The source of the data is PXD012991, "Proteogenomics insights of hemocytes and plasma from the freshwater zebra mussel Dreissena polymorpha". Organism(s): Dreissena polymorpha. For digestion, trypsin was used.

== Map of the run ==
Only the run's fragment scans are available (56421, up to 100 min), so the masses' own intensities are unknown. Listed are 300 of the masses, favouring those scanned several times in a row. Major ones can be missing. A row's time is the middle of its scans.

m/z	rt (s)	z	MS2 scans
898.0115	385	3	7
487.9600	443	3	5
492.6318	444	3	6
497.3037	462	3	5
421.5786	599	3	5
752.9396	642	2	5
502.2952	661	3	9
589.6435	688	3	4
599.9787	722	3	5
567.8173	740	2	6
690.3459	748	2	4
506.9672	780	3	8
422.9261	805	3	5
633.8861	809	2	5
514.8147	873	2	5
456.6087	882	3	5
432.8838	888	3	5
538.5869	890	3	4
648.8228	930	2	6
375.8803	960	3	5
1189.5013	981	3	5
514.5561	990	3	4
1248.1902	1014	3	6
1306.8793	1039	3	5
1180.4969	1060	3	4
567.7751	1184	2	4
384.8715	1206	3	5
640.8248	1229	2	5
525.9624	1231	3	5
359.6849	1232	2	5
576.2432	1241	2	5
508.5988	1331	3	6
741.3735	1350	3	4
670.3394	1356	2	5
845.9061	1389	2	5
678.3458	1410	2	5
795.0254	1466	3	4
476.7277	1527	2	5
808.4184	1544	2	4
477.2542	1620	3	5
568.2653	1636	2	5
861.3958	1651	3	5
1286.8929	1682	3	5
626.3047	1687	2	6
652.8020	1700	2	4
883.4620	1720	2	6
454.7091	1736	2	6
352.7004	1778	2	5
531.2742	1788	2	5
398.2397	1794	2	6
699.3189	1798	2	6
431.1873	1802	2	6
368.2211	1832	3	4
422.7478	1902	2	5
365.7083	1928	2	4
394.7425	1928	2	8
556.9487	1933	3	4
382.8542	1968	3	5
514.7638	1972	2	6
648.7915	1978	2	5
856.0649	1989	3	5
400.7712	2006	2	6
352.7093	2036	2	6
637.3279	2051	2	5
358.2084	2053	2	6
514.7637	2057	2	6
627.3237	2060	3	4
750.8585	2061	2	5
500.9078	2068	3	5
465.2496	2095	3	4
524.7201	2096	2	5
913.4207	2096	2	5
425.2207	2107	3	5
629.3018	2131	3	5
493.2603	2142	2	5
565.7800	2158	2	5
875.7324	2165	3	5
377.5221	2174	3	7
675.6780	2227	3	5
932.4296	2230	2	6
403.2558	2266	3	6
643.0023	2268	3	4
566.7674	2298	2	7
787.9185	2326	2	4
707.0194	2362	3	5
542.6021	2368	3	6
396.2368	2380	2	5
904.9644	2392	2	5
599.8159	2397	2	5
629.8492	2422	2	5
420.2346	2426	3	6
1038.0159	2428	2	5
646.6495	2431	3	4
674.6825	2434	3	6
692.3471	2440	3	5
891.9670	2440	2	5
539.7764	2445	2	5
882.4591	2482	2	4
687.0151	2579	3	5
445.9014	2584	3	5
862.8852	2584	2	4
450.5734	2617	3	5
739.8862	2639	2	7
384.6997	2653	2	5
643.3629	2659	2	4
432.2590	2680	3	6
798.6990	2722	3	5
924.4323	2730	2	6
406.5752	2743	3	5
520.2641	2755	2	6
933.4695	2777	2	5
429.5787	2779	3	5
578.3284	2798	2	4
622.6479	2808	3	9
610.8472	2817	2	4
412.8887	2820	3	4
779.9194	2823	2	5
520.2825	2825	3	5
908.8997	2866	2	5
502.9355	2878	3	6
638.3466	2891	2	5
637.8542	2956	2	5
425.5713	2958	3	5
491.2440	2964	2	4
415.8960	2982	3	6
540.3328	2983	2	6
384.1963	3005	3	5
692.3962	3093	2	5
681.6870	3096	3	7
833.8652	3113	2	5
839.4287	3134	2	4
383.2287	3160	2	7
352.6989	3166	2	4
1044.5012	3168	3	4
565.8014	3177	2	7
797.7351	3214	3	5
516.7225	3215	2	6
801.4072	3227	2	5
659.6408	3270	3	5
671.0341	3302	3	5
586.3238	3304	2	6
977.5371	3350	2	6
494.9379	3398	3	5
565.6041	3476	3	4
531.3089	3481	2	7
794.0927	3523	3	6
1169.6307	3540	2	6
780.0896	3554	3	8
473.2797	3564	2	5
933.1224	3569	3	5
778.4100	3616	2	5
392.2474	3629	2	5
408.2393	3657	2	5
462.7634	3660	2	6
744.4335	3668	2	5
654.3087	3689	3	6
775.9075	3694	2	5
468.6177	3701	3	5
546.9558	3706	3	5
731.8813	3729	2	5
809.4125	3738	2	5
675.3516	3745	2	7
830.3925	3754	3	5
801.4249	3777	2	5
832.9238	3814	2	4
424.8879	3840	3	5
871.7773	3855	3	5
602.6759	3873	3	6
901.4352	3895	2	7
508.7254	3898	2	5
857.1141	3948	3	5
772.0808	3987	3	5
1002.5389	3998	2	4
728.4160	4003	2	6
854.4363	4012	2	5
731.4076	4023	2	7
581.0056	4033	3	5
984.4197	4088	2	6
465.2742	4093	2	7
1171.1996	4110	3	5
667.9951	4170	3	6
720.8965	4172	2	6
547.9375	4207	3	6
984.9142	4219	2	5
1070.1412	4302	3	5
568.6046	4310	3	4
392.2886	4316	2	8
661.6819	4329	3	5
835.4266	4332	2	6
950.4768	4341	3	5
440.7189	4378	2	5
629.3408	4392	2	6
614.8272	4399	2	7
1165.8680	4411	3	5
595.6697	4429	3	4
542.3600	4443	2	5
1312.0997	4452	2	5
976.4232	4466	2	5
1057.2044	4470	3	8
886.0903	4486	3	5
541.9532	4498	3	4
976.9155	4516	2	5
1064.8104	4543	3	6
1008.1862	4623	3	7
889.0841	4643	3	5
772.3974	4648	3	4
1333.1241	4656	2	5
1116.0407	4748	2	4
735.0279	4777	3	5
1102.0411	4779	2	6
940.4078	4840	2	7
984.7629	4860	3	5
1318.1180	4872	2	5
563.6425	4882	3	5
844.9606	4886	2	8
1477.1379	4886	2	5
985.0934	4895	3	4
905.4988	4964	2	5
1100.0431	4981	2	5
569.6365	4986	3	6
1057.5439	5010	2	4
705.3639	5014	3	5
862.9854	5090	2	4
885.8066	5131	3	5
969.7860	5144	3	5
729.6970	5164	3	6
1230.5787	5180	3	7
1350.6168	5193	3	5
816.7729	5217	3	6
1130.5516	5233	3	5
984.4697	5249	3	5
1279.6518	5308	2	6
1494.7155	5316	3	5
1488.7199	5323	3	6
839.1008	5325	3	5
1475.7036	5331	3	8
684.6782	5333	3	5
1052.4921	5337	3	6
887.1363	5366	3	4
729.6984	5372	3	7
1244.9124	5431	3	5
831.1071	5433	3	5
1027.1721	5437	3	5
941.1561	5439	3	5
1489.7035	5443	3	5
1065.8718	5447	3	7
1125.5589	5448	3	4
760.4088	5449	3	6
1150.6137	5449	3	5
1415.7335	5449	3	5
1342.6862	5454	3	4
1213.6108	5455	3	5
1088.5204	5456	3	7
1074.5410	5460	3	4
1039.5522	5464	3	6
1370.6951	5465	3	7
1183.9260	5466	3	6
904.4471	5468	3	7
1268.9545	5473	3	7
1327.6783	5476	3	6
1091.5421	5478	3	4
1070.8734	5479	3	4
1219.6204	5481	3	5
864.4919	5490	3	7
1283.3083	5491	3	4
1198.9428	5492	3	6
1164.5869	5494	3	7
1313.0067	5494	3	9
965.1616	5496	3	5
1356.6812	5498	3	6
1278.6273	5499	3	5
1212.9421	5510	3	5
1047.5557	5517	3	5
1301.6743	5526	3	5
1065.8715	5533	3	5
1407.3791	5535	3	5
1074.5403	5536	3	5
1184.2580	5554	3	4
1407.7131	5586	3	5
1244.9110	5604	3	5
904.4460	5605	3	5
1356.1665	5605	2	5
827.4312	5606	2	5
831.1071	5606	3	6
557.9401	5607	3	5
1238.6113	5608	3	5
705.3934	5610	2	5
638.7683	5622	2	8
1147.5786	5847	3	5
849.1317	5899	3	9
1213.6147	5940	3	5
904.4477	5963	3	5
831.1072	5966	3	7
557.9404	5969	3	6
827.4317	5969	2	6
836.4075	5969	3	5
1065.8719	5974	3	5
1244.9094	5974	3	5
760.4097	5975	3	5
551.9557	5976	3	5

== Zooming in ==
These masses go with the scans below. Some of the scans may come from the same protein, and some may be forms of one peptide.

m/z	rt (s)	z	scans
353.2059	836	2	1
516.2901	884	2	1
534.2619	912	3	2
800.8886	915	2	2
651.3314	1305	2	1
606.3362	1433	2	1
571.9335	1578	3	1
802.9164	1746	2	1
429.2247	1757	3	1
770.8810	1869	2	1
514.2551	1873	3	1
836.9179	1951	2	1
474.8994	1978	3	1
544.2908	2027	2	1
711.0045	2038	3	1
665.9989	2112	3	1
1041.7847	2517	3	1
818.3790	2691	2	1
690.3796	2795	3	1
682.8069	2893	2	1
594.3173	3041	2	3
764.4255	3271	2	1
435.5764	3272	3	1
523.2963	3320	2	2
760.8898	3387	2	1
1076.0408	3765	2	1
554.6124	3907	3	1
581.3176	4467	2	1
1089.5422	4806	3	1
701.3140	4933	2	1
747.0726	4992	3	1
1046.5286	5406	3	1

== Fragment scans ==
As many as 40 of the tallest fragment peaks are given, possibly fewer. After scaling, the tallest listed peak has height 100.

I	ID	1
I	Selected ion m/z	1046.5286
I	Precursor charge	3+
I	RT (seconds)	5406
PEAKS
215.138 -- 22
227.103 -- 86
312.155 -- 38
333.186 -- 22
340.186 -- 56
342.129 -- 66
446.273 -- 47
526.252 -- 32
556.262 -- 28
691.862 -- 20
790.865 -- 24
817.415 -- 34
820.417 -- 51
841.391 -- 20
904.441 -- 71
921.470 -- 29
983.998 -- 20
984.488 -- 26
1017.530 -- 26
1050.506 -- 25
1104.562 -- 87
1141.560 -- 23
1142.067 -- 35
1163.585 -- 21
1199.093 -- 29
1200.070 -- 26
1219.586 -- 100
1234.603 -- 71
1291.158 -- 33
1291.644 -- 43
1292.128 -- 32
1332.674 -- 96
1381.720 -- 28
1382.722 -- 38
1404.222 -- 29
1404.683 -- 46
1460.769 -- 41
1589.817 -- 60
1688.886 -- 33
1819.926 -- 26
Shortlist:
1) LTDPEIADSIDFMVEKLDSLSQQDLASR at M+1 | probable
From: Maspardin (DPMN_111673, A0A9D4KEA8)
Explained peaks: 215.138 is b2; 227.103 is PE internal; 312.155 is b3-H2O; 333.186 is y3; 340.186 is PEI internal; 342.129 is DPE internal; 446.273 is y4; 526.252 is PEIAD internal; 556.262 is b5; 817.415 is y7; 904.441 is y8; 983.998 is y17²⁺; 1017.530 is y9; 1104.562 is y10; 1141.560 is y20²⁺; 1142.067 is y20²⁺ M+1; 1199.093 is y21²⁺; 1219.586 is y11; 1234.603 is y22²⁺; 1291.158 is y23²⁺; 1332.674 is y12; 1460.769 is y13; 1589.817 is y14; 1688.886 is y15; 1819.926 is y16

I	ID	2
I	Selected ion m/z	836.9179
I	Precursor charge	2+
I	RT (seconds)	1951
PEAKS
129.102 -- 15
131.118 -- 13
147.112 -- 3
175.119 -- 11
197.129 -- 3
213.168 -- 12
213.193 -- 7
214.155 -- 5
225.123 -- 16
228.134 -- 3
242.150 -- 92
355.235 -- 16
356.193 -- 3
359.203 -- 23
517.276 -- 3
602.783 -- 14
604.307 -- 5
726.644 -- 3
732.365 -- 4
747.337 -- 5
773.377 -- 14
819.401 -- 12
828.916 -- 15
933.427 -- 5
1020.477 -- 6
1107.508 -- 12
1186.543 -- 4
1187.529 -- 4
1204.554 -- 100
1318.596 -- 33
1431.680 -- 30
Shortlist:
1) IQLNPSSNSQSGTPSR | secure
From: RanBP2-type domain-containing protein (DPMN_052053, A0A9D4CK61)
Explained peaks: 175.119 is y1; 214.155 is a2; 225.123 is b2-NH3; 228.134 is LN internal; 242.150 is b2; 355.235 is b3; 356.193 is QLN internal; 359.203 is y3; 517.276 is y5; 602.783 is y12²⁺; 604.307 is y6; 732.365 is y7; 819.401 is y8; 933.427 is y9; 1020.477 is y10; 1107.508 is y11; 1186.543 is y12-H2O; 1187.529 is y12-NH3; 1204.554 is y12; 1318.596 is y13; 1431.680 is y14

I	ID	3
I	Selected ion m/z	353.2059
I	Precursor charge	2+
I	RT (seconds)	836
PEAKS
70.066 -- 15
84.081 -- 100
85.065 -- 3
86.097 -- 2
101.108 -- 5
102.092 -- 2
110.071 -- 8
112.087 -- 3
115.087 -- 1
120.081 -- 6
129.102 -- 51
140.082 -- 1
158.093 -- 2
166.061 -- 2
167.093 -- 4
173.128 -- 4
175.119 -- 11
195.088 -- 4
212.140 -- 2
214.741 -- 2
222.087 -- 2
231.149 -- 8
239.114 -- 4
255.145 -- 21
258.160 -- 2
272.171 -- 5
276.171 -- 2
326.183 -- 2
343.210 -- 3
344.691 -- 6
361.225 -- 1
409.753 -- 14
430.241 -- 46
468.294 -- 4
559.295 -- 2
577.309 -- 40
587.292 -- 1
Shortlist: unassigned

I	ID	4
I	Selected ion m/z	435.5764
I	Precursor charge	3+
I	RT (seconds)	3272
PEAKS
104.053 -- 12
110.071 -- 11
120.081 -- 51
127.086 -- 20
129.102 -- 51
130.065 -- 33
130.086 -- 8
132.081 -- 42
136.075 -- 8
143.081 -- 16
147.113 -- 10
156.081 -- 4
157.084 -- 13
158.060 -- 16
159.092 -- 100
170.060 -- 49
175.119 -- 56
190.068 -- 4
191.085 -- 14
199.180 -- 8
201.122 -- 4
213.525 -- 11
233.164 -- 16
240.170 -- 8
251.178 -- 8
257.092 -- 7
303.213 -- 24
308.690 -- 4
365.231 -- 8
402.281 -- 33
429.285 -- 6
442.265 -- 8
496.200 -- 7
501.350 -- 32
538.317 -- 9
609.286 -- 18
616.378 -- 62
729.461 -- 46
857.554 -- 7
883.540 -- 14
Shortlist:
1) IDVM[Oxidation]TLDGVVVK | probable
From: Uncharacterized protein (DPMN_072882, A0A9D4BY51)
Explained peaks: 104.053 is imm M; 130.086 is y1-NH3; 147.113 is y1; 201.122 is a2; 251.178 is y5²⁺; 308.690 is y6²⁺; 365.231 is y7²⁺; 501.350 is y5; 616.378 is y6; 729.461 is y7

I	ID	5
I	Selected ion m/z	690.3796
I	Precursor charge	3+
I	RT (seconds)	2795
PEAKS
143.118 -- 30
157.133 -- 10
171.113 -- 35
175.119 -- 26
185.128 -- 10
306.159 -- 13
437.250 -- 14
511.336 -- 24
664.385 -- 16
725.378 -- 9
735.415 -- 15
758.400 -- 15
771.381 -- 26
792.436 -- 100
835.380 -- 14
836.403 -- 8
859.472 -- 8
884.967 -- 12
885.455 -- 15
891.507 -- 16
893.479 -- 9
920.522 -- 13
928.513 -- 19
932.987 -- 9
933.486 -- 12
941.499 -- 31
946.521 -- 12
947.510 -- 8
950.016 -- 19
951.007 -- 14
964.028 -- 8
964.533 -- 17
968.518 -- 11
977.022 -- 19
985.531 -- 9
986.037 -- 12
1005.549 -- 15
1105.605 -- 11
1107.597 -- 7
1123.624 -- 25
Shortlist:
1) VALARPPGENTK[Carbamyl]GANLYVR | probable
From: RRM domain-containing protein (DPMN_147545, A0A9D4IZE8)
Explained peaks: 143.118 is a2; 157.133 is AL-CO internal; 171.113 is b2; 175.119 is y1; 185.128 is AL internal; 437.250 is y3; 511.336 is b5; 664.385 is y5; 735.415 is y6; 771.381 is y14-NH3²⁺; 792.436 is y7; 884.967 is y16-NH3²⁺; 891.507 is b9; 893.479 is y16²⁺; 941.499 is y17-NH3²⁺; 946.521 is y8-NH3; 950.016 is y17²⁺; 977.022 is y18-NH3²⁺; 985.531 is y18²⁺; 986.037 is y18²⁺ M+1; 1005.549 is b10

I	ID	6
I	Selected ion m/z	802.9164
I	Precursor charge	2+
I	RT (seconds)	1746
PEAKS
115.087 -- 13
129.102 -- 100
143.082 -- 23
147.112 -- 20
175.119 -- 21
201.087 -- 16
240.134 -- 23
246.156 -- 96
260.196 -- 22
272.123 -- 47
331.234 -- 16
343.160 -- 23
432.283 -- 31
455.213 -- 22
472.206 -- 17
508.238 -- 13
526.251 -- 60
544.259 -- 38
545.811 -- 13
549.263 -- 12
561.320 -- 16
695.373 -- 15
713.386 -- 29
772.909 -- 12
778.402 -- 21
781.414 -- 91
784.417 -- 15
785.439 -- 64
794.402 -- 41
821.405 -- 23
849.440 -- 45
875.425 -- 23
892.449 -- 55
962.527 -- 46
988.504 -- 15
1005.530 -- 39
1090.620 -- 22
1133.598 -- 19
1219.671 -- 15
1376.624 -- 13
Shortlist:
1) AAEAEKLATK[Carbamyl]TSDAR | probable
From: Drebrin-like protein (DPMN_098382, A0A9D4R6M6)
Explained peaks: 115.087 is a2; 143.082 is b2; 175.119 is y1; 201.087 is AE internal; 246.156 is y2; 272.123 is b3; 343.160 is b4; 472.206 is b5; 549.263 is y5; 695.373 is b7-H2O; 713.386 is b7; 784.417 is b8; 794.402 is precursor-NH3²⁺; 821.405 is y7; 875.425 is y8-NH3; 892.449 is y8; 988.504 is y9-NH3; 1005.530 is y9

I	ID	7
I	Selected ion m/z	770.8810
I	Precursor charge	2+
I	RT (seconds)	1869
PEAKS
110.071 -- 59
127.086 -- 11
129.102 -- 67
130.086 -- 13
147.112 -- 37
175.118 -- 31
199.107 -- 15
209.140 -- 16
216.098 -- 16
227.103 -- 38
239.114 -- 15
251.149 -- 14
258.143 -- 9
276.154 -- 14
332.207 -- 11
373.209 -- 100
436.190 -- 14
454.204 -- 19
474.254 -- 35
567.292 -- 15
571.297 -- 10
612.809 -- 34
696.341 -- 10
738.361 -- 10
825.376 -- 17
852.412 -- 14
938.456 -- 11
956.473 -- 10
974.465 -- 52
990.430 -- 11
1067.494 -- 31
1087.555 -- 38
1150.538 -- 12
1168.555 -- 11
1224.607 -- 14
Shortlist:
1) NTTHIEEIETPEK | secure
From: Uncharacterized protein (DPMN_124367, A0A9D4GVG5)
Explained peaks: 110.071 is imm H; 129.102 is y1-H2O; 130.086 is y1-NH3; 147.112 is y1; 199.107 is TP internal; 216.098 is b2; 227.103 is PE internal; 239.114 is TH internal; 251.149 is HI internal; 258.143 is y2-H2O; 276.154 is y2; 373.209 is y3; 436.190 is b4-H2O; 454.204 is b4; 474.254 is y4; 567.292 is b5; 612.809 is y10²⁺; 696.341 is b6; 825.376 is b7; 938.456 is b8; 956.473 is y8-H2O; 974.465 is y8; 1067.494 is b9; 1087.555 is y9; 1150.538 is b10-H2O; 1168.555 is b10; 1224.607 is y10

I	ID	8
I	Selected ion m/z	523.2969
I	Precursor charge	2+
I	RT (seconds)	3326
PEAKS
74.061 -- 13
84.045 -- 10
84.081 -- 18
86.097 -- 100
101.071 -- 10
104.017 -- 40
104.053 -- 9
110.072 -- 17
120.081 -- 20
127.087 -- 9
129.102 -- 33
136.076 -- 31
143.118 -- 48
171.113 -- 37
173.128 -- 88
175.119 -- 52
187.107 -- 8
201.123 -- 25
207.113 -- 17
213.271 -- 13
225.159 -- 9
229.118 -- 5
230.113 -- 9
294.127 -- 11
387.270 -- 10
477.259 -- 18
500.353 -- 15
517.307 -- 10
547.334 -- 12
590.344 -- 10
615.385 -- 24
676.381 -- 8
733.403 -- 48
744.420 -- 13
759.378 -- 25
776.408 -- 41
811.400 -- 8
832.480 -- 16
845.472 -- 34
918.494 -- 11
Shortlist:
1) SLTEDIVIR | secure
From: Cytochrome P450 (DPMN_034604, A0A9D4M8Y5)
Explained peaks: 74.061 is imm T; 84.045 is imm E-H2O; 86.097 is imm L/I; 173.128 is a2; 175.119 is y1; 201.123 is b2; 387.270 is y3; 500.353 is y4; 615.385 is y5; 744.420 is y6; 845.472 is y7

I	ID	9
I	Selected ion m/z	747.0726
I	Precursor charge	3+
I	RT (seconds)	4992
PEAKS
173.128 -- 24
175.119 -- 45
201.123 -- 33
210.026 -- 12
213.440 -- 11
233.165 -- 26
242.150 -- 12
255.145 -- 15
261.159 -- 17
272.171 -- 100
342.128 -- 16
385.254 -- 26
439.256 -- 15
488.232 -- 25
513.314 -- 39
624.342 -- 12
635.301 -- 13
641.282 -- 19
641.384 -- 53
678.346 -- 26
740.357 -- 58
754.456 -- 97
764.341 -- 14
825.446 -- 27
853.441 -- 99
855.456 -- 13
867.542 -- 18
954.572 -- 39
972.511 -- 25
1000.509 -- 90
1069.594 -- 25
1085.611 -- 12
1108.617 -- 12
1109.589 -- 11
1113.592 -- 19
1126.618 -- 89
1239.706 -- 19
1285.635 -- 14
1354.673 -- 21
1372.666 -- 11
Shortlist:
1) EREPEVIFIGDSILQQLPR | secure
From: SGNH hydrolase-type esterase domain-containing protein (DPMN_194335, A0A9D4BG94)
Explained peaks: 173.128 is SI-CO internal; 175.119 is y1; 201.123 is SI internal; 233.165 is IF-CO internal; 242.150 is LQ internal; 255.145 is y2-NH3; 261.159 is IF internal; 272.171 is y2; 385.254 is y3; 439.256 is PEVI internal; 513.314 is y4; 624.342 is y5-NH3; 641.282 is b5; 740.357 is b6; 754.456 is y6; 825.446 is a7; 853.441 is b7; 867.542 is y7; 954.572 is y8; 972.511 is a8; 1000.509 is b8; 1069.594 is y9; 1108.617 is y10-H2O; 1109.589 is y10-NH3; 1113.592 is b9; 1126.618 is y10; 1239.706 is y11; 1285.635 is b11; 1354.673 is b12-H2O; 1372.666 is b12

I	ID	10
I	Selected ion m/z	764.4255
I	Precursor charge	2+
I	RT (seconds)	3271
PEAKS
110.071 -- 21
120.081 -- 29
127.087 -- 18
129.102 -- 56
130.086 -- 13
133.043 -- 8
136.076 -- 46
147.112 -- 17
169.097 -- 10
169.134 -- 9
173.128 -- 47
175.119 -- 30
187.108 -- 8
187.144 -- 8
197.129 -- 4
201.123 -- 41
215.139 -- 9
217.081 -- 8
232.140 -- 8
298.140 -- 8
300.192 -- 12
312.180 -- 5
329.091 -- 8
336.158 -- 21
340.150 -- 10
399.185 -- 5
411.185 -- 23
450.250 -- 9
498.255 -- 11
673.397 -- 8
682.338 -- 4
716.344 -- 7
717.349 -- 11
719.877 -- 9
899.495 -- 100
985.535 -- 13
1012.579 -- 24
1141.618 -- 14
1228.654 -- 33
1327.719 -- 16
Shortlist:
1) SIVSELPEQLKER | secure
From: Serine/threonine-protein phosphatase 6 regulatory subunit 3 (DPMN_013024, A0A9D4N859)
Explained peaks: 169.097 is VS-H2O internal; 173.128 is a2; 175.119 is y1; 187.108 is VS internal; 201.123 is b2; 217.081 is SE internal; 300.192 is b3; 450.250 is y7²⁺; 498.255 is b5-H2O; 673.397 is y5; 899.495 is y7; 1012.579 is y8; 1141.618 is y9; 1228.654 is y10; 1327.719 is y11

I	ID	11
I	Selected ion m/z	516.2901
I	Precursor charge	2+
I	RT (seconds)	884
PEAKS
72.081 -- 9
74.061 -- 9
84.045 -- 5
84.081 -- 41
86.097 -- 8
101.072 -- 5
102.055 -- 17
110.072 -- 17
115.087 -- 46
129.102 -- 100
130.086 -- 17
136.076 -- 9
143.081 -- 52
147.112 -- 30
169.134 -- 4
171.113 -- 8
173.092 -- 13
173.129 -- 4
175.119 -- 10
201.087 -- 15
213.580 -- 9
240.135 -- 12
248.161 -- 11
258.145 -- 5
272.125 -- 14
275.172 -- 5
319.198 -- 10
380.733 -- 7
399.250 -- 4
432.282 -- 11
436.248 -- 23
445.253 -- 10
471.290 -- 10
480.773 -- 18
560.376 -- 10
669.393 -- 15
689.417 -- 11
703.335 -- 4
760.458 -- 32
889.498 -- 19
Relative to scan 6, the neutral mass is about 573.25 Da lighter. The peaks in common include scan 6's b2 and b3. Shifted by that mass: scan 6's y8 to 319.198 (y3 here), y9 to 432.282 (y4 here).
Shortlist:
1) AAEAEKLATK | secure
From: Drebrin-like protein (DPMN_098382, A0A9D4R6M6)
Explained peaks: 74.061 is imm T; 84.045 is imm E-H2O; 84.081 is imm K-NH3; 86.097 is imm L/I; 102.055 is imm E; 115.087 is a2; 129.102 is y1-H2O; 130.086 is y1-NH3; 143.081 is b2; 147.112 is y1; 173.092 is AT internal; 201.087 is AE internal; 240.135 is EK-H2O internal; 248.161 is y2; 258.145 is EK internal; 272.125 is b3; 319.198 is y3; 380.733 is y7²⁺; 432.282 is y4; 436.248 is y8-H2O²⁺; 445.253 is y8²⁺; 480.773 is y9²⁺; 560.376 is y5; 689.417 is y6; 760.458 is y7; 889.498 is y8

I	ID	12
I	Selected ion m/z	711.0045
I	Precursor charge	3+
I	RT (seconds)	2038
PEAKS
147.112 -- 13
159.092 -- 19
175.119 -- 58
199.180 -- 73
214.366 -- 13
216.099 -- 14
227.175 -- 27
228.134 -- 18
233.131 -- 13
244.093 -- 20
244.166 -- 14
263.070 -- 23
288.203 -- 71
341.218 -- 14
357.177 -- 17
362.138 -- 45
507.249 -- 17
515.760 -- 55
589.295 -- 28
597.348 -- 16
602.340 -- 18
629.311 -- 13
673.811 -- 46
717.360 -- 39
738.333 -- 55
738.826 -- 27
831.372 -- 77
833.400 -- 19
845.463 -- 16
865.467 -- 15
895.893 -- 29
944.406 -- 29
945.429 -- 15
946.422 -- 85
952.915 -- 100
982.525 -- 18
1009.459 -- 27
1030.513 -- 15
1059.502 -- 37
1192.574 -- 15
Shortlist:
1) ILNEWESNDQQQGSGGGRR | probable
From: Serine/threonine-protein phosphatase 6 regulatory subunit 3 (DPMN_013024, A0A9D4N859)
Explained peaks: 159.092 is imm W; 175.119 is y1; 199.180 is a2; 216.099 is NE-CO internal; 227.175 is b2; 228.134 is LN internal; 244.093 is NE internal; 341.218 is b3; 357.177 is LNE internal; 507.249 is y10-NH3²⁺; 515.760 is y10²⁺; 629.311 is y7-NH3; 673.811 is y13²⁺; 738.333 is y14²⁺; 831.372 is y15²⁺; 895.893 is y16²⁺; 944.406 is y17-NH3²⁺; 952.915 is y17²⁺; 1009.459 is y18²⁺; 1030.513 is y10
Looks chimeric with: VDM[Oxidation]INDQGEDIR [z=2] - 288.203 is y2; 362.138 is b3; 589.295 is y5; 946.422 is y8; 1059.502 is y9

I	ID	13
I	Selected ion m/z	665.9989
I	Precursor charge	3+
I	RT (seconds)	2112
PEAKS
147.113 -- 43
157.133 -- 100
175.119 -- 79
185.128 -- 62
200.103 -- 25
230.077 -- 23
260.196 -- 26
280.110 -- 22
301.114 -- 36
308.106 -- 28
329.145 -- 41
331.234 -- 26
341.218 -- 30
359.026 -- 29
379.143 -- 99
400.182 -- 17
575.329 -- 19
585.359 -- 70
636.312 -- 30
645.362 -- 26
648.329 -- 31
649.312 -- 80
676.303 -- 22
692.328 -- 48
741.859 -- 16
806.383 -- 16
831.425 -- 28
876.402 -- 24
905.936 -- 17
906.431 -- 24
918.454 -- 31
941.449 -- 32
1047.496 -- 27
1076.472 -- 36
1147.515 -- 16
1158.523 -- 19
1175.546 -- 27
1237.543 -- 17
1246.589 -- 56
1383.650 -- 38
Shortlist:
1) IANDVVHAQESGENAEAIK at M+1 | secure
From: Serine/threonine-protein phosphatase 6 regulatory subunit 3 (DPMN_013024, A0A9D4N859)
Explained peaks: 147.113 is y1; 157.133 is a2; 185.128 is b2; 200.103 is AQ internal; 230.077 is ND internal; 260.196 is y2; 301.114 is AND internal; 329.145 is NDV internal; 331.234 is y3; 400.182 is ANDV internal; 645.362 is y6; 692.328 is y13²⁺; 741.859 is y14²⁺; 831.425 is y8; 905.936 is y17²⁺; 906.431 is y17²⁺ M+1; 918.454 is y9; 941.449 is y18²⁺; 1047.496 is y10; 1158.523 is y11-NH3; 1175.546 is y11; 1246.589 is y12; 1383.650 is y13

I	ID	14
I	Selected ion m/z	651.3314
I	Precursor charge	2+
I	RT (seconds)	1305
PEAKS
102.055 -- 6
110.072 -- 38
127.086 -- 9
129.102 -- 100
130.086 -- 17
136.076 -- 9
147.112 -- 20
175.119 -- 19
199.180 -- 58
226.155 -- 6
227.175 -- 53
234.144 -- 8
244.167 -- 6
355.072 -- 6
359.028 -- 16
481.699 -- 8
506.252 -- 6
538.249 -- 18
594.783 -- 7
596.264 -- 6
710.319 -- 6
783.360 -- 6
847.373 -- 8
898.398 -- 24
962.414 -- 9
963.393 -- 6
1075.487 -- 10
Shortlist:
1) ILIDHNTNM[Oxidation]SK | secure
From: RRM domain-containing protein (DPMN_147545, A0A9D4IZE8)
Explained peaks: 110.072 is imm H; 129.102 is y1-H2O; 130.086 is y1-NH3; 147.112 is y1; 199.180 is a2; 227.175 is b2; 234.144 is y2; 481.699 is y8²⁺; 538.249 is y9²⁺; 594.783 is y10²⁺; 596.264 is y5; 710.319 is y6; 847.373 is y7; 898.398 is y8-CH4SO; 962.414 is y8; 1075.487 is y9

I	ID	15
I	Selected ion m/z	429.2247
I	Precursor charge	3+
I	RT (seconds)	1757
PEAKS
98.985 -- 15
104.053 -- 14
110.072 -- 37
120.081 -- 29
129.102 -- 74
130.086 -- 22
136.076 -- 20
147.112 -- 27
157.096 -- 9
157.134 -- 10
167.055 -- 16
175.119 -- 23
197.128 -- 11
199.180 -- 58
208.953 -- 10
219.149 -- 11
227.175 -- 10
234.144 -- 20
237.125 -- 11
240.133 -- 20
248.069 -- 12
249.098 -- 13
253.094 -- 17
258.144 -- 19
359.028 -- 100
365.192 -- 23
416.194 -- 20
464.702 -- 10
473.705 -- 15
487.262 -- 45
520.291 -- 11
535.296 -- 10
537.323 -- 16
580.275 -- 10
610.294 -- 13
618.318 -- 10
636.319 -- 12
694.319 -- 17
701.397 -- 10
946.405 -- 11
Against scan 14, this peptide measures about 16.00 Da lighter. The peaks in common include scan 14's b2, y1 and y2. Moved by the same mass, divided by the ion's charge: that scan's y5 to 580.275, y6 to 694.319, y8 to 946.405, y8²⁺ to 473.705.
Shortlist:
1) ILIDHNTNMSK | secure
From: RRM domain-containing protein (DPMN_147545, A0A9D4IZE8)
Explained peaks: 104.053 is imm M; 110.072 is imm H; 129.102 is y1-H2O; 130.086 is y1-NH3; 147.112 is y1; 199.180 is a2; 227.175 is b2; 234.144 is y2; 416.194 is y7²⁺; 464.702 is y8-H2O²⁺; 473.705 is y8²⁺; 580.275 is y5; 694.319 is y6; 946.405 is y8

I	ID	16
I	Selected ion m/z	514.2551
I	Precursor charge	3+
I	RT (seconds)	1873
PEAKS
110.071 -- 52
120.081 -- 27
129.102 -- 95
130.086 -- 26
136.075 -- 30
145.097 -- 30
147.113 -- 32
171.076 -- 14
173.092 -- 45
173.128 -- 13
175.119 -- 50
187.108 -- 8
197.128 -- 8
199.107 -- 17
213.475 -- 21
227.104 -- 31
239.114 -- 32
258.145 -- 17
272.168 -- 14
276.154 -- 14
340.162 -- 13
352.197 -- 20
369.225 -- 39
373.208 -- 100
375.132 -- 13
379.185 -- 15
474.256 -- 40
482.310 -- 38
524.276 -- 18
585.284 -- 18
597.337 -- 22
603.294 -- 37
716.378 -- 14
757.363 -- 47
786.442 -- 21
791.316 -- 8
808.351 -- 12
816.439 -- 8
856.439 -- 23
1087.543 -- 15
The same neutral mass as scan 7, at another charge and at about the same time. The peaks in common include that scan's y1, y2, y3, y4 and y9.
Shortlist:
1) NTTHIEEIETPEK | secure
From: Uncharacterized protein (DPMN_124367, A0A9D4GVG5)
Explained peaks: 110.071 is imm H; 129.102 is y1-H2O; 130.086 is y1-NH3; 147.113 is y1; 187.108 is y3²⁺; 258.145 is y2-H2O; 276.154 is y2; 340.162 is TTH internal; 352.197 is THI internal; 373.208 is y3; 474.256 is y4; 585.284 is y5-H2O; 603.294 is y5; 716.378 is y6; 808.351 is b7-NH3; 1087.543 is y9
Looks chimeric with: TAVC[Carbamidomethyl]DIPPR [z=2] - 173.092 is b2; 175.119 is y1; 369.225 is y3; 482.310 is y4; 597.337 is y5; 757.363 is y6

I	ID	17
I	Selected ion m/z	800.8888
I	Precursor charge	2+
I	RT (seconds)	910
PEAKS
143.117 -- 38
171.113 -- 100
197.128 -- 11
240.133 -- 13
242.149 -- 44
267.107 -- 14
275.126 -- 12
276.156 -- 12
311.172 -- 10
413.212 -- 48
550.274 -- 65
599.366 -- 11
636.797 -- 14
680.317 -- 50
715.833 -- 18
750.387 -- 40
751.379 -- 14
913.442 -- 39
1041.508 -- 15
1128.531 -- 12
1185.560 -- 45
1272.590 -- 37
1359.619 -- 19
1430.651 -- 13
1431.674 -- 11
Shortlist:
1) VAASSGSQYSIHHEK | secure
From: Drebrin-like protein (DPMN_098382, A0A9D4R6M6)
Explained peaks: 143.117 is a2; 171.113 is b2; 242.149 is b3; 267.107 is HE internal; 275.126 is HH internal; 276.156 is y2; 311.172 is b4-H2O; 413.212 is y3; 550.274 is y4; 636.797 is y11²⁺; 680.317 is y12²⁺; 715.833 is y13²⁺; 750.387 is y6; 913.442 is y7; 1041.508 is y8; 1128.531 is y9; 1185.560 is y10; 1272.590 is y11; 1359.619 is y12; 1430.651 is y13

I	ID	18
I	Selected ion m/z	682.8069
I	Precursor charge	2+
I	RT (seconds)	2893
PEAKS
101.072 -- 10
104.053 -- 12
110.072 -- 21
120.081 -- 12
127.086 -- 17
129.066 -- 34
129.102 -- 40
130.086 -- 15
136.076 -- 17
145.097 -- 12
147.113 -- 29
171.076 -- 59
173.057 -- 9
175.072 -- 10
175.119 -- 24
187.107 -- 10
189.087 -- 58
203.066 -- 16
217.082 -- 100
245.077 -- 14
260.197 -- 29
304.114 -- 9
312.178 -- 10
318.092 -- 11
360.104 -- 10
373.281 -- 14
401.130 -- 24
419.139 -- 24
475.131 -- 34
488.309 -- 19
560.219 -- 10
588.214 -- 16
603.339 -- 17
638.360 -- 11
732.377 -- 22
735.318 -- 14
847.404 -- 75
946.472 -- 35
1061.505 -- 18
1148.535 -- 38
Shortlist:
1) TDSDVDEDDILK | secure
From: Drebrin-like protein (DPMN_098382, A0A9D4R6M6)
Explained peaks: 129.102 is y1-H2O; 130.086 is y1-NH3; 147.113 is y1; 175.072 is DS-CO internal; 189.087 is a2; 203.066 is DS internal; 217.082 is b2; 245.077 is DE internal; 260.197 is y2; 304.114 is b3; 318.092 is DSD internal; 360.104 is DED internal; 373.281 is y3; 401.130 is b4-H2O; 419.139 is b4; 475.131 is DEDD internal; 488.309 is y4; 603.339 is y5; 732.377 is y6; 847.404 is y7; 946.472 is y8; 1061.505 is y9; 1148.535 is y10

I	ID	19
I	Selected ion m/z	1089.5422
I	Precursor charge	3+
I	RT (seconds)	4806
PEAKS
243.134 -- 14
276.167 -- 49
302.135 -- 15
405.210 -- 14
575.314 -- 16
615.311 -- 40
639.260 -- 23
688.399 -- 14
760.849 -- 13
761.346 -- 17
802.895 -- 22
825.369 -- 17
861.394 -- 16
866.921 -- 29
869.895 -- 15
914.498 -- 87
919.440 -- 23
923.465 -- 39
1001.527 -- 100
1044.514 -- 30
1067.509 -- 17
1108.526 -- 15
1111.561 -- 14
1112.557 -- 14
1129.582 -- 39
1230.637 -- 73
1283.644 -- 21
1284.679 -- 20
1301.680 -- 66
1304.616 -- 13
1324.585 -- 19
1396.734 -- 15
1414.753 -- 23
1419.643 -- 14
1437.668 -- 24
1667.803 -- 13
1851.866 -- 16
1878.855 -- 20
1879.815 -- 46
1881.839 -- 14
Shortlist:
1) ESESQTFTREEITEALLATQSPELGLTER at M+1 | probable
From: Uncharacterized protein (DPMN_117622, A0A9D4GFA0)
Explained peaks: 243.134 is EI internal; 302.135 is TEA internal; 405.210 is y3; 575.314 is y5; 688.399 is y6; 760.849 is b13-H2O²⁺; 761.346 is b13-NH3²⁺; 825.369 is b14-H2O²⁺; 861.394 is b15-NH3²⁺; 869.895 is b15²⁺; 914.498 is y8; 1001.527 is y9; 1111.561 is y10-H2O; 1112.557 is y10-NH3; 1129.582 is y10; 1230.637 is y11; 1283.644 is y12-H2O; 1301.680 is y12; 1324.585 is b11; 1396.734 is y13-H2O; 1414.753 is y13; 1419.643 is b12-H2O; 1437.668 is b12; 1851.866 is b16

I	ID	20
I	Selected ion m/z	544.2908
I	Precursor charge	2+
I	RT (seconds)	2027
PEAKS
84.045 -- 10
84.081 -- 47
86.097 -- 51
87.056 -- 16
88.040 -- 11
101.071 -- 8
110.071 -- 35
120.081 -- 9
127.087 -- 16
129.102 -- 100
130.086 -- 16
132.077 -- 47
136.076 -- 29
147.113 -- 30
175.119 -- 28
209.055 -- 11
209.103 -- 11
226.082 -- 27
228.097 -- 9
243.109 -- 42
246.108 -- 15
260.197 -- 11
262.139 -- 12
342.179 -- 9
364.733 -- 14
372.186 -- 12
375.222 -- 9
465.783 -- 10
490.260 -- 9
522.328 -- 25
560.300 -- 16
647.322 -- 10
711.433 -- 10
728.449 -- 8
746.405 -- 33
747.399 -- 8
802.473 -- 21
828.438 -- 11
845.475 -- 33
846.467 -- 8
Shortlist:
1) NQVSVNALDK | secure
From: Osteoclast-stimulating factor 1 (DPMN_112579, A0A9D4KGK6)
Explained peaks: 84.045 is imm Q-NH3; 84.081 is imm K-NH3; 86.097 is imm L/I; 87.056 is a1; 88.040 is imm D; 101.071 is imm Q; 129.102 is y1-H2O; 130.086 is y1-NH3; 147.113 is y1; 226.082 is b2-NH3; 243.109 is b2; 262.139 is y2; 342.179 is b3; 372.186 is SVNA internal; 375.222 is y3; 560.300 is y5; 746.405 is y7; 828.438 is y8-NH3; 845.475 is y8

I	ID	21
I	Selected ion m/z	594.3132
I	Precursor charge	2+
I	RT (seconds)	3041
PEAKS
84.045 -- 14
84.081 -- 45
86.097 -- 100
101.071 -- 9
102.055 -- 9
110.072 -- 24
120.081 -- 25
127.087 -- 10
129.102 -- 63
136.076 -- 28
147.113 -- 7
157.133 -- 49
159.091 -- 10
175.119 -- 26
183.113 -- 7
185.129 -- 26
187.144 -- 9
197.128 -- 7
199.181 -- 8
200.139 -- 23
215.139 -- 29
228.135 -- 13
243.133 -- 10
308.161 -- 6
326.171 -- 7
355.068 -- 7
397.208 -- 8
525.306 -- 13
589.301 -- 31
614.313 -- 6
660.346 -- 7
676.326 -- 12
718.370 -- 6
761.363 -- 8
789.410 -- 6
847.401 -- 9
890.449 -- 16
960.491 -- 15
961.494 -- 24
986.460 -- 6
Shortlist: no peptide assigned

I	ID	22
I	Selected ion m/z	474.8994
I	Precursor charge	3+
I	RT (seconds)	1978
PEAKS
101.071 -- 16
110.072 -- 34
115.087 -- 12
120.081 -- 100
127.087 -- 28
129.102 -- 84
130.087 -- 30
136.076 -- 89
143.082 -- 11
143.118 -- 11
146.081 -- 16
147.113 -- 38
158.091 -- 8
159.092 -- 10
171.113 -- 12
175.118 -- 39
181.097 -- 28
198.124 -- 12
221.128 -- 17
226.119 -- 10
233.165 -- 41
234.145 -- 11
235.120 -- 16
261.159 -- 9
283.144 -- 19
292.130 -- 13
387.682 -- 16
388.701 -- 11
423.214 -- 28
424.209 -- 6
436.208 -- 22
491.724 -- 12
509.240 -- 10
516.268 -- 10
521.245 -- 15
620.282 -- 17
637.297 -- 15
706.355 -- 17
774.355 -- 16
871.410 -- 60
Shortlist:
1) LFYQPHQSGMSK | secure
From: Ubiquitin-like modifier-activating enzyme 5 (DPMN_185405, A0A9D4DKB6)
Explained peaks: 101.071 is imm Q; 110.072 is imm H; 120.081 is imm F; 129.102 is y1-H2O; 130.087 is y1-NH3; 136.076 is imm Y; 147.113 is y1; 198.124 is QP-CO internal; 226.119 is QP internal; 233.165 is a2; 234.145 is y2; 235.120 is PH internal; 261.159 is b2; 292.130 is YQ internal; 387.682 is y7²⁺; 436.208 is y8²⁺; 491.724 is y9-NH3²⁺; 509.240 is y5; 521.245 is b9-NH3²⁺; 637.297 is y6; 774.355 is y7; 871.410 is y8

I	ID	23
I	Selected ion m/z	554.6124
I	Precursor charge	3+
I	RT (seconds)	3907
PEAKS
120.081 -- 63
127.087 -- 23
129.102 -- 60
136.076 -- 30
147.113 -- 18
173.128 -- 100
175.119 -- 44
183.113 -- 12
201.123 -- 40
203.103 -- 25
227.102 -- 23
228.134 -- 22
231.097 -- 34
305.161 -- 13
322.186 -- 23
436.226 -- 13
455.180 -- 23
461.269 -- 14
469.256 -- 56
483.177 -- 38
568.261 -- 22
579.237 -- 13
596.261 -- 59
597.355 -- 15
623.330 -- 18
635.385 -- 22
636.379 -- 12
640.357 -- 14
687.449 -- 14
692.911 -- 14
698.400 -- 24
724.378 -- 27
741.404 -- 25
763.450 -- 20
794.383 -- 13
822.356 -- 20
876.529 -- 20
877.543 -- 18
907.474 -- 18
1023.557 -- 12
Shortlist:
1) C[Carbamidomethyl]ANHLPEVTK[Carbamyl]FFR | probable
From: Drebrin-like protein (DPMN_098382, A0A9D4R6M6)
Explained peaks: 120.081 is imm F; 175.119 is y1; 305.161 is y2-NH3; 322.186 is y2; 455.180 is a4; 469.256 is y3; 483.177 is b4; 579.237 is b5-NH3; 596.261 is b5; 623.330 is y4-NH3; 640.357 is y4; 724.378 is y5-NH3; 741.404 is y5; 822.356 is b7

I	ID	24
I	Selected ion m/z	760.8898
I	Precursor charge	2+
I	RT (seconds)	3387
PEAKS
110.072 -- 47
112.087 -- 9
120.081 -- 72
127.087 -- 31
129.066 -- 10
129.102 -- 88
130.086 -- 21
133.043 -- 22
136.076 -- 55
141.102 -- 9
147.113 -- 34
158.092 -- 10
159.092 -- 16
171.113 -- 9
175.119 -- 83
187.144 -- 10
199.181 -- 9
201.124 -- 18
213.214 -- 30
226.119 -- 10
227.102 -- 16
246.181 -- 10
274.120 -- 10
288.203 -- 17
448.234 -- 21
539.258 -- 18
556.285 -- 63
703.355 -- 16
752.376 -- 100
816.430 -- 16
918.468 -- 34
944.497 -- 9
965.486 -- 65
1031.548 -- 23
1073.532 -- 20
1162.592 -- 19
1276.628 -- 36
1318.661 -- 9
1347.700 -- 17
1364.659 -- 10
Shortlist:
1) RGNIDFLQEC[Carbamidomethyl]LR | probable
From: Osteoclast-stimulating factor 1 (DPMN_112579, A0A9D4KGK6)
Explained peaks: 112.087 is imm R-NH3; 120.081 is imm F; 133.043 is imm C(cam); 158.092 is y1-NH3; 175.119 is y1; 274.120 is C[Carbamidomethyl]L internal; 288.203 is y2; 448.234 is y3; 539.258 is b5-NH3; 556.285 is b5; 703.355 is b6; 752.376 is precursor-NH3²⁺; 816.430 is b7; 944.497 is b8; 965.486 is y7; 1073.532 is b9; 1364.659 is y11

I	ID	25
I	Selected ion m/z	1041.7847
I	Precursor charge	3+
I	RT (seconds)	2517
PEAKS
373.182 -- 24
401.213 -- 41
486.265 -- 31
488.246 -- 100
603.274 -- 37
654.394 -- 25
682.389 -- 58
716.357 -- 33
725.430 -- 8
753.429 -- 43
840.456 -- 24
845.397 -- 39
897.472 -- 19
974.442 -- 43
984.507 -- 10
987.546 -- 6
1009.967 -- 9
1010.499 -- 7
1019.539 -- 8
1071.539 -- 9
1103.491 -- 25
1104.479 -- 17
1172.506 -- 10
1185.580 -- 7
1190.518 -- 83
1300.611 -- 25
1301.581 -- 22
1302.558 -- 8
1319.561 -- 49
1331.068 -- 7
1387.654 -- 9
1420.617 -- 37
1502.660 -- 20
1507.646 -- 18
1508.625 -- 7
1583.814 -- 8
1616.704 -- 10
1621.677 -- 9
Shortlist:
1) SERLPVASGSSNDSDNSTESEEELDSPER | secure
From: Serine/threonine-protein phosphatase 6 regulatory subunit 3 (DPMN_013024, A0A9D4N859)
Explained peaks: 373.182 is b3; 401.213 is y3; 486.265 is b4; 488.246 is y4; 603.274 is y5; 654.394 is a6; 682.389 is b6; 716.357 is y6; 725.430 is a7; 753.429 is b7; 840.456 is b8; 845.397 is y7; 897.472 is b9; 974.442 is y8; 984.507 is b10; 1071.539 is b11; 1103.491 is y9; 1172.506 is y10-H2O; 1185.580 is b12; 1190.518 is y10; 1300.611 is b13; 1319.561 is y11; 1387.654 is b14; 1420.617 is y12; 1502.660 is b15; 1507.646 is y13; 1616.704 is b16; 1621.677 is y14

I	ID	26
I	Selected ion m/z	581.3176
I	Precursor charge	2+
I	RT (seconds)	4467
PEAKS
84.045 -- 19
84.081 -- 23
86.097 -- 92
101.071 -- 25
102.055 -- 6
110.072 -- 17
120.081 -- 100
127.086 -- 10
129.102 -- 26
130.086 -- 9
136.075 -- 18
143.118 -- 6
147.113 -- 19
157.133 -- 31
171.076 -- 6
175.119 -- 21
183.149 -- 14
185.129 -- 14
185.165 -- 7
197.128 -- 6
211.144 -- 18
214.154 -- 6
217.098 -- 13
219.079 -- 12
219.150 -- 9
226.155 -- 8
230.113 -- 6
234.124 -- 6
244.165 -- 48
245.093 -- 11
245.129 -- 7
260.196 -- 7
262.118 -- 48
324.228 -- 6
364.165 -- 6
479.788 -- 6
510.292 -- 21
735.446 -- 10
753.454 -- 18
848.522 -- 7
Shortlist:
1) FNFPIIADPK | probable
From: Thioredoxin domain-containing protein (DPMN_148507, A0A9D4F9Z3)
Explained peaks: 84.081 is imm K-NH3; 86.097 is imm L/I; 120.081 is imm F; 129.102 is y1-H2O; 130.086 is y1-NH3; 147.113 is y1; 157.133 is IA-CO internal; 183.149 is PI-CO internal; 185.129 is IA internal; 211.144 is PI internal; 226.155 is y2-H2O; 234.124 is a2; 244.165 is y2; 245.093 is b2-NH3; 245.129 is FP internal; 262.118 is b2; 324.228 is PII internal; 510.292 is PIIAD internal; 735.446 is y7-H2O; 753.454 is y7

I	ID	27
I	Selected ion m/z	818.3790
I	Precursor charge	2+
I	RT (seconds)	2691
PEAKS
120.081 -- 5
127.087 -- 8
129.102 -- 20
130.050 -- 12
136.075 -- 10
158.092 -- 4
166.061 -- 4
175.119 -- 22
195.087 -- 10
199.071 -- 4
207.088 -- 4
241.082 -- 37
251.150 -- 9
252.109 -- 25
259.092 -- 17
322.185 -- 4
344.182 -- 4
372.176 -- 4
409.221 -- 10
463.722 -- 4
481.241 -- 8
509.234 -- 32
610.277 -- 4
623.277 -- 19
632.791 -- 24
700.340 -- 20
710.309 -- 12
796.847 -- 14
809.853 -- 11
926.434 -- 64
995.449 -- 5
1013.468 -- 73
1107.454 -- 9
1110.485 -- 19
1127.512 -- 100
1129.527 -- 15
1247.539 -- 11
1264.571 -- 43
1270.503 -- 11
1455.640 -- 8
Shortlist:
1) [Acetyl]-SEIHNSPEYQSFR | probable
From: Maspardin (DPMN_111673, A0A9D4KEA8)
Explained peaks: 120.081 is imm F; 130.050 is b1; 136.075 is imm Y; 158.092 is y1-NH3; 175.119 is y1; 241.082 is b2-H2O; 251.150 is IH internal; 252.109 is HN internal; 259.092 is b2; 322.185 is y2; 344.182 is a3; 372.176 is b3; 409.221 is y3; 463.722 is y7²⁺; 481.241 is a4; 509.234 is b4; 623.277 is b5; 632.791 is y10²⁺; 700.340 is y5; 710.309 is b6; 809.853 is precursor-NH3²⁺; 926.434 is y7; 995.449 is y8-H2O; 1013.468 is y8; 1110.485 is y9-NH3; 1127.512 is y9; 1247.539 is y10-NH3; 1264.571 is y10

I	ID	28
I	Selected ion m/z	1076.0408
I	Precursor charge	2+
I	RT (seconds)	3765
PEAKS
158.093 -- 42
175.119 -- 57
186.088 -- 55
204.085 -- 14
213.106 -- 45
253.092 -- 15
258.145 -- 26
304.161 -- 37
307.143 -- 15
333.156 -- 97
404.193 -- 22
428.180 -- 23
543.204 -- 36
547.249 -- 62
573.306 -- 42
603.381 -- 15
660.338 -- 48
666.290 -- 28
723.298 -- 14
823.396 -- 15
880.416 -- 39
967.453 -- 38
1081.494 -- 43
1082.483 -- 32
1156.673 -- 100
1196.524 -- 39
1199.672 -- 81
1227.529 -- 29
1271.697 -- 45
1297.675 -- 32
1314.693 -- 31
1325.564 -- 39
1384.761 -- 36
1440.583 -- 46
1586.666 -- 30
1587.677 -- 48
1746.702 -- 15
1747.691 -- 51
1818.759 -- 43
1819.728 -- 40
Shortlist: no peptide assigned

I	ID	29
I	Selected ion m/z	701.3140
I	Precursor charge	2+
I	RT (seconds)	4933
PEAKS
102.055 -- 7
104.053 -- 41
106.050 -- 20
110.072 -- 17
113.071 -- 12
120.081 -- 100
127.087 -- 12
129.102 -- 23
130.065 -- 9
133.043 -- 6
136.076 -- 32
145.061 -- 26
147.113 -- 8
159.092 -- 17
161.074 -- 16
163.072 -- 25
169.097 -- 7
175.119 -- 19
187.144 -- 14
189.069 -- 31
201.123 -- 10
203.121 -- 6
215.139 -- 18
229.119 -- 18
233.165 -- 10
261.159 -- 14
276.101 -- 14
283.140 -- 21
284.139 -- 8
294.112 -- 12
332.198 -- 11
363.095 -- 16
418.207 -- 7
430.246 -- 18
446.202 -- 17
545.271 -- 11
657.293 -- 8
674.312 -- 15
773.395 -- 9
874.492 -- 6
Shortlist:
1) GMFPANYVEVMGS | uncertain
From: Drebrin-like protein (DPMN_098382, A0A9D4R6M6), if the peptide is right
Explained peaks: 102.055 is imm E; 104.053 is imm M; 106.050 is y1; 120.081 is imm F; 136.076 is imm Y; 145.061 is y2-H2O; 161.074 is a2; 163.072 is y2; 169.097 is PA internal; 189.069 is b2; 201.123 is VE-CO internal; 229.119 is VE internal; 276.101 is y3-H2O; 283.140 is PAN internal; 294.112 is y3; 446.202 is PANY internal; 545.271 is PANYV internal; 674.312 is PANYVE internal

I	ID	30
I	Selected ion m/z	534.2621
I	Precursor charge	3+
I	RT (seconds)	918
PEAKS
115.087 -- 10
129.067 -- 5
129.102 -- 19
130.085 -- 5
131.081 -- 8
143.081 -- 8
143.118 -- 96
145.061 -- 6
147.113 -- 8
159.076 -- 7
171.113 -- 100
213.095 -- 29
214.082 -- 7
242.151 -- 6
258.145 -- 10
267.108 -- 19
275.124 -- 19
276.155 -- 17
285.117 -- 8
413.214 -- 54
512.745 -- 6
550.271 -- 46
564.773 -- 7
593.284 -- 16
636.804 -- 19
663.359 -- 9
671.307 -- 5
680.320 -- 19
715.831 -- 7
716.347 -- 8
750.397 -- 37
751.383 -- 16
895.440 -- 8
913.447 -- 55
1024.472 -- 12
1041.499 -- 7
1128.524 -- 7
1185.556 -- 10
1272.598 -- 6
The same neutral mass as scan 17, in a different charge state and at about the same time. The peaks in common include that scan's y7, y8, y9, y10, y11, y11²⁺, y12²⁺ and y13²⁺.
Shortlist:
1) VAASSGSQYSIHHEK | secure
From: Drebrin-like protein (DPMN_098382, A0A9D4R6M6)
Explained peaks: 115.087 is AA-CO internal; 129.102 is y1-H2O; 130.085 is y1-NH3; 131.081 is AS-CO internal; 143.081 is AA internal; 143.118 is a2; 145.061 is SG internal; 147.113 is y1; 159.076 is AS internal; 171.113 is b2; 242.151 is b3; 258.145 is y2-H2O; 267.108 is HE internal; 275.124 is HH internal; 276.155 is y2; 413.214 is y3; 512.745 is y8-NH3²⁺; 550.271 is y4; 564.773 is y9²⁺; 593.284 is y10²⁺; 636.804 is y11²⁺; 663.359 is y5; 671.307 is b8-NH3; 680.320 is y12²⁺; 715.831 is y13²⁺; 750.397 is y6; 895.440 is y7-H2O; 913.447 is y7; 1024.472 is y8-NH3; 1041.499 is y8; 1128.524 is y9; 1185.556 is y10; 1272.598 is y11

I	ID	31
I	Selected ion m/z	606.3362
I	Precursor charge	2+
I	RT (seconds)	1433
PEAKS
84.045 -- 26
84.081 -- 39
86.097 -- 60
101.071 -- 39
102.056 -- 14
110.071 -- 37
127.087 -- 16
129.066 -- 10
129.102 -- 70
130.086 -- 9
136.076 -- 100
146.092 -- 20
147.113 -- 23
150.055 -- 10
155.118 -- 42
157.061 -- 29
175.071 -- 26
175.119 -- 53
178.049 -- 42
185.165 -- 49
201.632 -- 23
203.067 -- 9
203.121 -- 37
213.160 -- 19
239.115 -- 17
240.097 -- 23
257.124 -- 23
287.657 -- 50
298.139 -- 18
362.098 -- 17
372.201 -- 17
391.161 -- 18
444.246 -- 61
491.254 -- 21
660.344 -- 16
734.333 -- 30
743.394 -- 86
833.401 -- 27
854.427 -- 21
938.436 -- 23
Shortlist:
1) IVQQPTTPAEK | probable
From: Serine/threonine-protein phosphatase 6 regulatory subunit 3 (DPMN_013024, A0A9D4N859)
Explained peaks: 84.045 is imm E-H2O; 84.081 is imm K-NH3; 86.097 is imm L/I; 101.071 is imm Q; 102.056 is imm E; 129.102 is y1-H2O; 130.086 is y1-NH3; 147.113 is y1; 185.165 is a2; 213.160 is b2; 298.139 is PAE internal; 372.201 is y7²⁺; 444.246 is y4; 491.254 is y9-H2O²⁺; 743.394 is y7; 854.427 is y8-NH3

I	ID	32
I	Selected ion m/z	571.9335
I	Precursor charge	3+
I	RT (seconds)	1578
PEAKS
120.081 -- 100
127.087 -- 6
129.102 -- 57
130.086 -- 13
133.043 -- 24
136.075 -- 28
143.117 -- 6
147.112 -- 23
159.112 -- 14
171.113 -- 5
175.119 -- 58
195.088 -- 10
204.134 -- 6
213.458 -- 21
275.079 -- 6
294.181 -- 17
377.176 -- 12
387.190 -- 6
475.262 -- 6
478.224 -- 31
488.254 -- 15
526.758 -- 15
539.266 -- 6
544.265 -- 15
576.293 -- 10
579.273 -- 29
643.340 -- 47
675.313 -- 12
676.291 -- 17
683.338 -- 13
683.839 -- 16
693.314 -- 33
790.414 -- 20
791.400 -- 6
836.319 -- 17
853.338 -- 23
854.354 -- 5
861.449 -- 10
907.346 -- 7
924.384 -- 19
Shortlist:
1) KQSEAVFAC[Carbamidomethyl]NTTSDR | secure
From: Uncharacterized protein (DPMN_124367, A0A9D4GVG5)
Explained peaks: 120.081 is b2-H2O²⁺; 133.043 is imm C(cam); 143.117 is AV-CO internal; 171.113 is AV internal; 175.119 is y1; 275.079 is C[Carbamidomethyl]N internal; 377.176 is y3; 387.190 is b7-NH3²⁺; 478.224 is y4; 544.265 is b5; 579.273 is y5; 643.340 is b6; 675.313 is y6-H2O; 676.291 is y6-NH3; 693.314 is y6; 790.414 is b7; 836.319 is y7-NH3; 853.338 is y7; 861.449 is b8; 907.346 is y8-NH3; 924.384 is y8

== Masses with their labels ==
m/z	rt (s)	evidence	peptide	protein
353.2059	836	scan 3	unknown	-
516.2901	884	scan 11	AAEAEKLATK	Drebrin-like protein (A0A9D4R6M6)
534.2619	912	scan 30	VAASSGSQYSIHHEK	Drebrin-like protein (A0A9D4R6M6)
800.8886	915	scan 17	VAASSGSQYSIHHEK	Drebrin-like protein (A0A9D4R6M6)
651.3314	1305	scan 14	ILIDHNTNM[Oxidation]SK	RRM domain-containing protein (A0A9D4IZE8)
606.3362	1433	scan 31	IVQQPTTPAEK	Serine/threonine-protein phosphatase 6 regulatory subunit 3 (A0A9D4N859)
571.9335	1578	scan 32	KQSEAVFAC[Carbamidomethyl]NTTSDR	Uncharacterized protein (A0A9D4GVG5)
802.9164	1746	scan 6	AAEAEKLATK[Carbamyl]TSDAR	Drebrin-like protein (A0A9D4R6M6)
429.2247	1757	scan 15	ILIDHNTNMSK	RRM domain-containing protein (A0A9D4IZE8)
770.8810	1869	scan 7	NTTHIEEIETPEK	Uncharacterized protein (A0A9D4GVG5)
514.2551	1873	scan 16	NTTHIEEIETPEK	Uncharacterized protein (A0A9D4GVG5)
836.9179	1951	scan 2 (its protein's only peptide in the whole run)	IQLNPSSNSQSGTPSR	RanBP2-type domain-containing protein (A0A9D4CK61) (rests on one peptide)
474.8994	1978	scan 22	LFYQPHQSGMSK	Ubiquitin-like modifier-activating enzyme 5 (A0A9D4DKB6)
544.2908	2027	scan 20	NQVSVNALDK	Osteoclast-stimulating factor 1 (A0A9D4KGK6)
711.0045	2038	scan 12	ILNEWESNDQQQGSGGGRR	Serine/threonine-protein phosphatase 6 regulatory subunit 3 (A0A9D4N859)
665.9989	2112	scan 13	IANDVVHAQESGENAEAIK at M+1	Serine/threonine-protein phosphatase 6 regulatory subunit 3 (A0A9D4N859)
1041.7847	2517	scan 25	SERLPVASGSSNDSDNSTESEEELDSPER	Serine/threonine-protein phosphatase 6 regulatory subunit 3 (A0A9D4N859)
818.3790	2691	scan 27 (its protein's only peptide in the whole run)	[Acetyl]-SEIHNSPEYQSFR	Maspardin (A0A9D4KEA8) (rests on one peptide)
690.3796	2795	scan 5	VALARPPGENTK[Carbamyl]GANLYVR	RRM domain-containing protein (A0A9D4IZE8)
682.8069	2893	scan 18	TDSDVDEDDILK	Drebrin-like protein (A0A9D4R6M6)
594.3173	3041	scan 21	unknown	-
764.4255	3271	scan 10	SIVSELPEQLKER	Serine/threonine-protein phosphatase 6 regulatory subunit 3 (A0A9D4N859)
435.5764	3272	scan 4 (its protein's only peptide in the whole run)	IDVM[Oxidation]TLDGVVVK	Uncharacterized protein (A0A9D4BY51) (rests on one peptide)
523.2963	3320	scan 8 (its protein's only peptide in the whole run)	SLTEDIVIR	Cytochrome P450 (A0A9D4M8Y5) (rests on one peptide)
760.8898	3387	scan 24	RGNIDFLQEC[Carbamidomethyl]LR	Osteoclast-stimulating factor 1 (A0A9D4KGK6)
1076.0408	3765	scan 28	unknown	-
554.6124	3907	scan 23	C[Carbamidomethyl]ANHLPEVTK[Carbamyl]FFR	Drebrin-like protein (A0A9D4R6M6)
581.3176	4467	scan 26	FNFPIIADPK	Thioredoxin domain-containing protein (A0A9D4F9Z3)
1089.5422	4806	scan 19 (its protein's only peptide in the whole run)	ESESQTFTREEITEALLATQSPELGLTER at M+1	Uncharacterized protein (A0A9D4GFA0) (rests on one peptide)
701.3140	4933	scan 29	GMFPANYVEVMGS (only a guess)	Drebrin-like protein (A0A9D4R6M6), if the peptide is right
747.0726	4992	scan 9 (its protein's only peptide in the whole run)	EREPEVIFIGDSILQQLPR	SGNH hydrolase-type esterase domain-containing protein (A0A9D4BG94) (rests on one peptide)
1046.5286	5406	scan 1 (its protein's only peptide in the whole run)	LTDPEIADSIDFMVEKLDSLSQQDLASR at M+1	Maspardin (A0A9D4KEA8) (rests on one peptide)

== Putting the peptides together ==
- Scans 1 and 27: 2 peptides of Maspardin (DPMN_111673, A0A9D4KEA8). These scans cover residues 2-14 and 172-199 of its 294 residues.
- Scans 5, 14 and 15: 2 peptides of RRM domain-containing protein (DPMN_147545, A0A9D4IZE8). These scans cover residues 83-101 and 127-137 of its 369 residues.
- Scans 6, 11, 17, 18, 23 and 30: 5 peptides of Drebrin-like protein (DPMN_098382, A0A9D4R6M6). These scans cover residues 20-32, 42-53, 55-69 and 200-214 of its 451 residues. Scan 29 may belong here too.
- Scans 7, 16 and 32: 2 peptides of Uncharacterized protein (DPMN_124367, A0A9D4GVG5). These scans cover residues 431-443 and 471-485 of its 589 residues.
- Scans 10, 12, 13, 25 and 31: 5 peptides of Serine/threonine-protein phosphatase 6 regulatory subunit 3 (DPMN_013024, A0A9D4N859). These scans cover residues 142-160, 170-201 and 348-387 of its 759 residues.
- Scans 20 and 24: 2 peptides of Osteoclast-stimulating factor 1 (DPMN_112579, A0A9D4KGK6). These scans cover residues 88-109 of its 156 residues.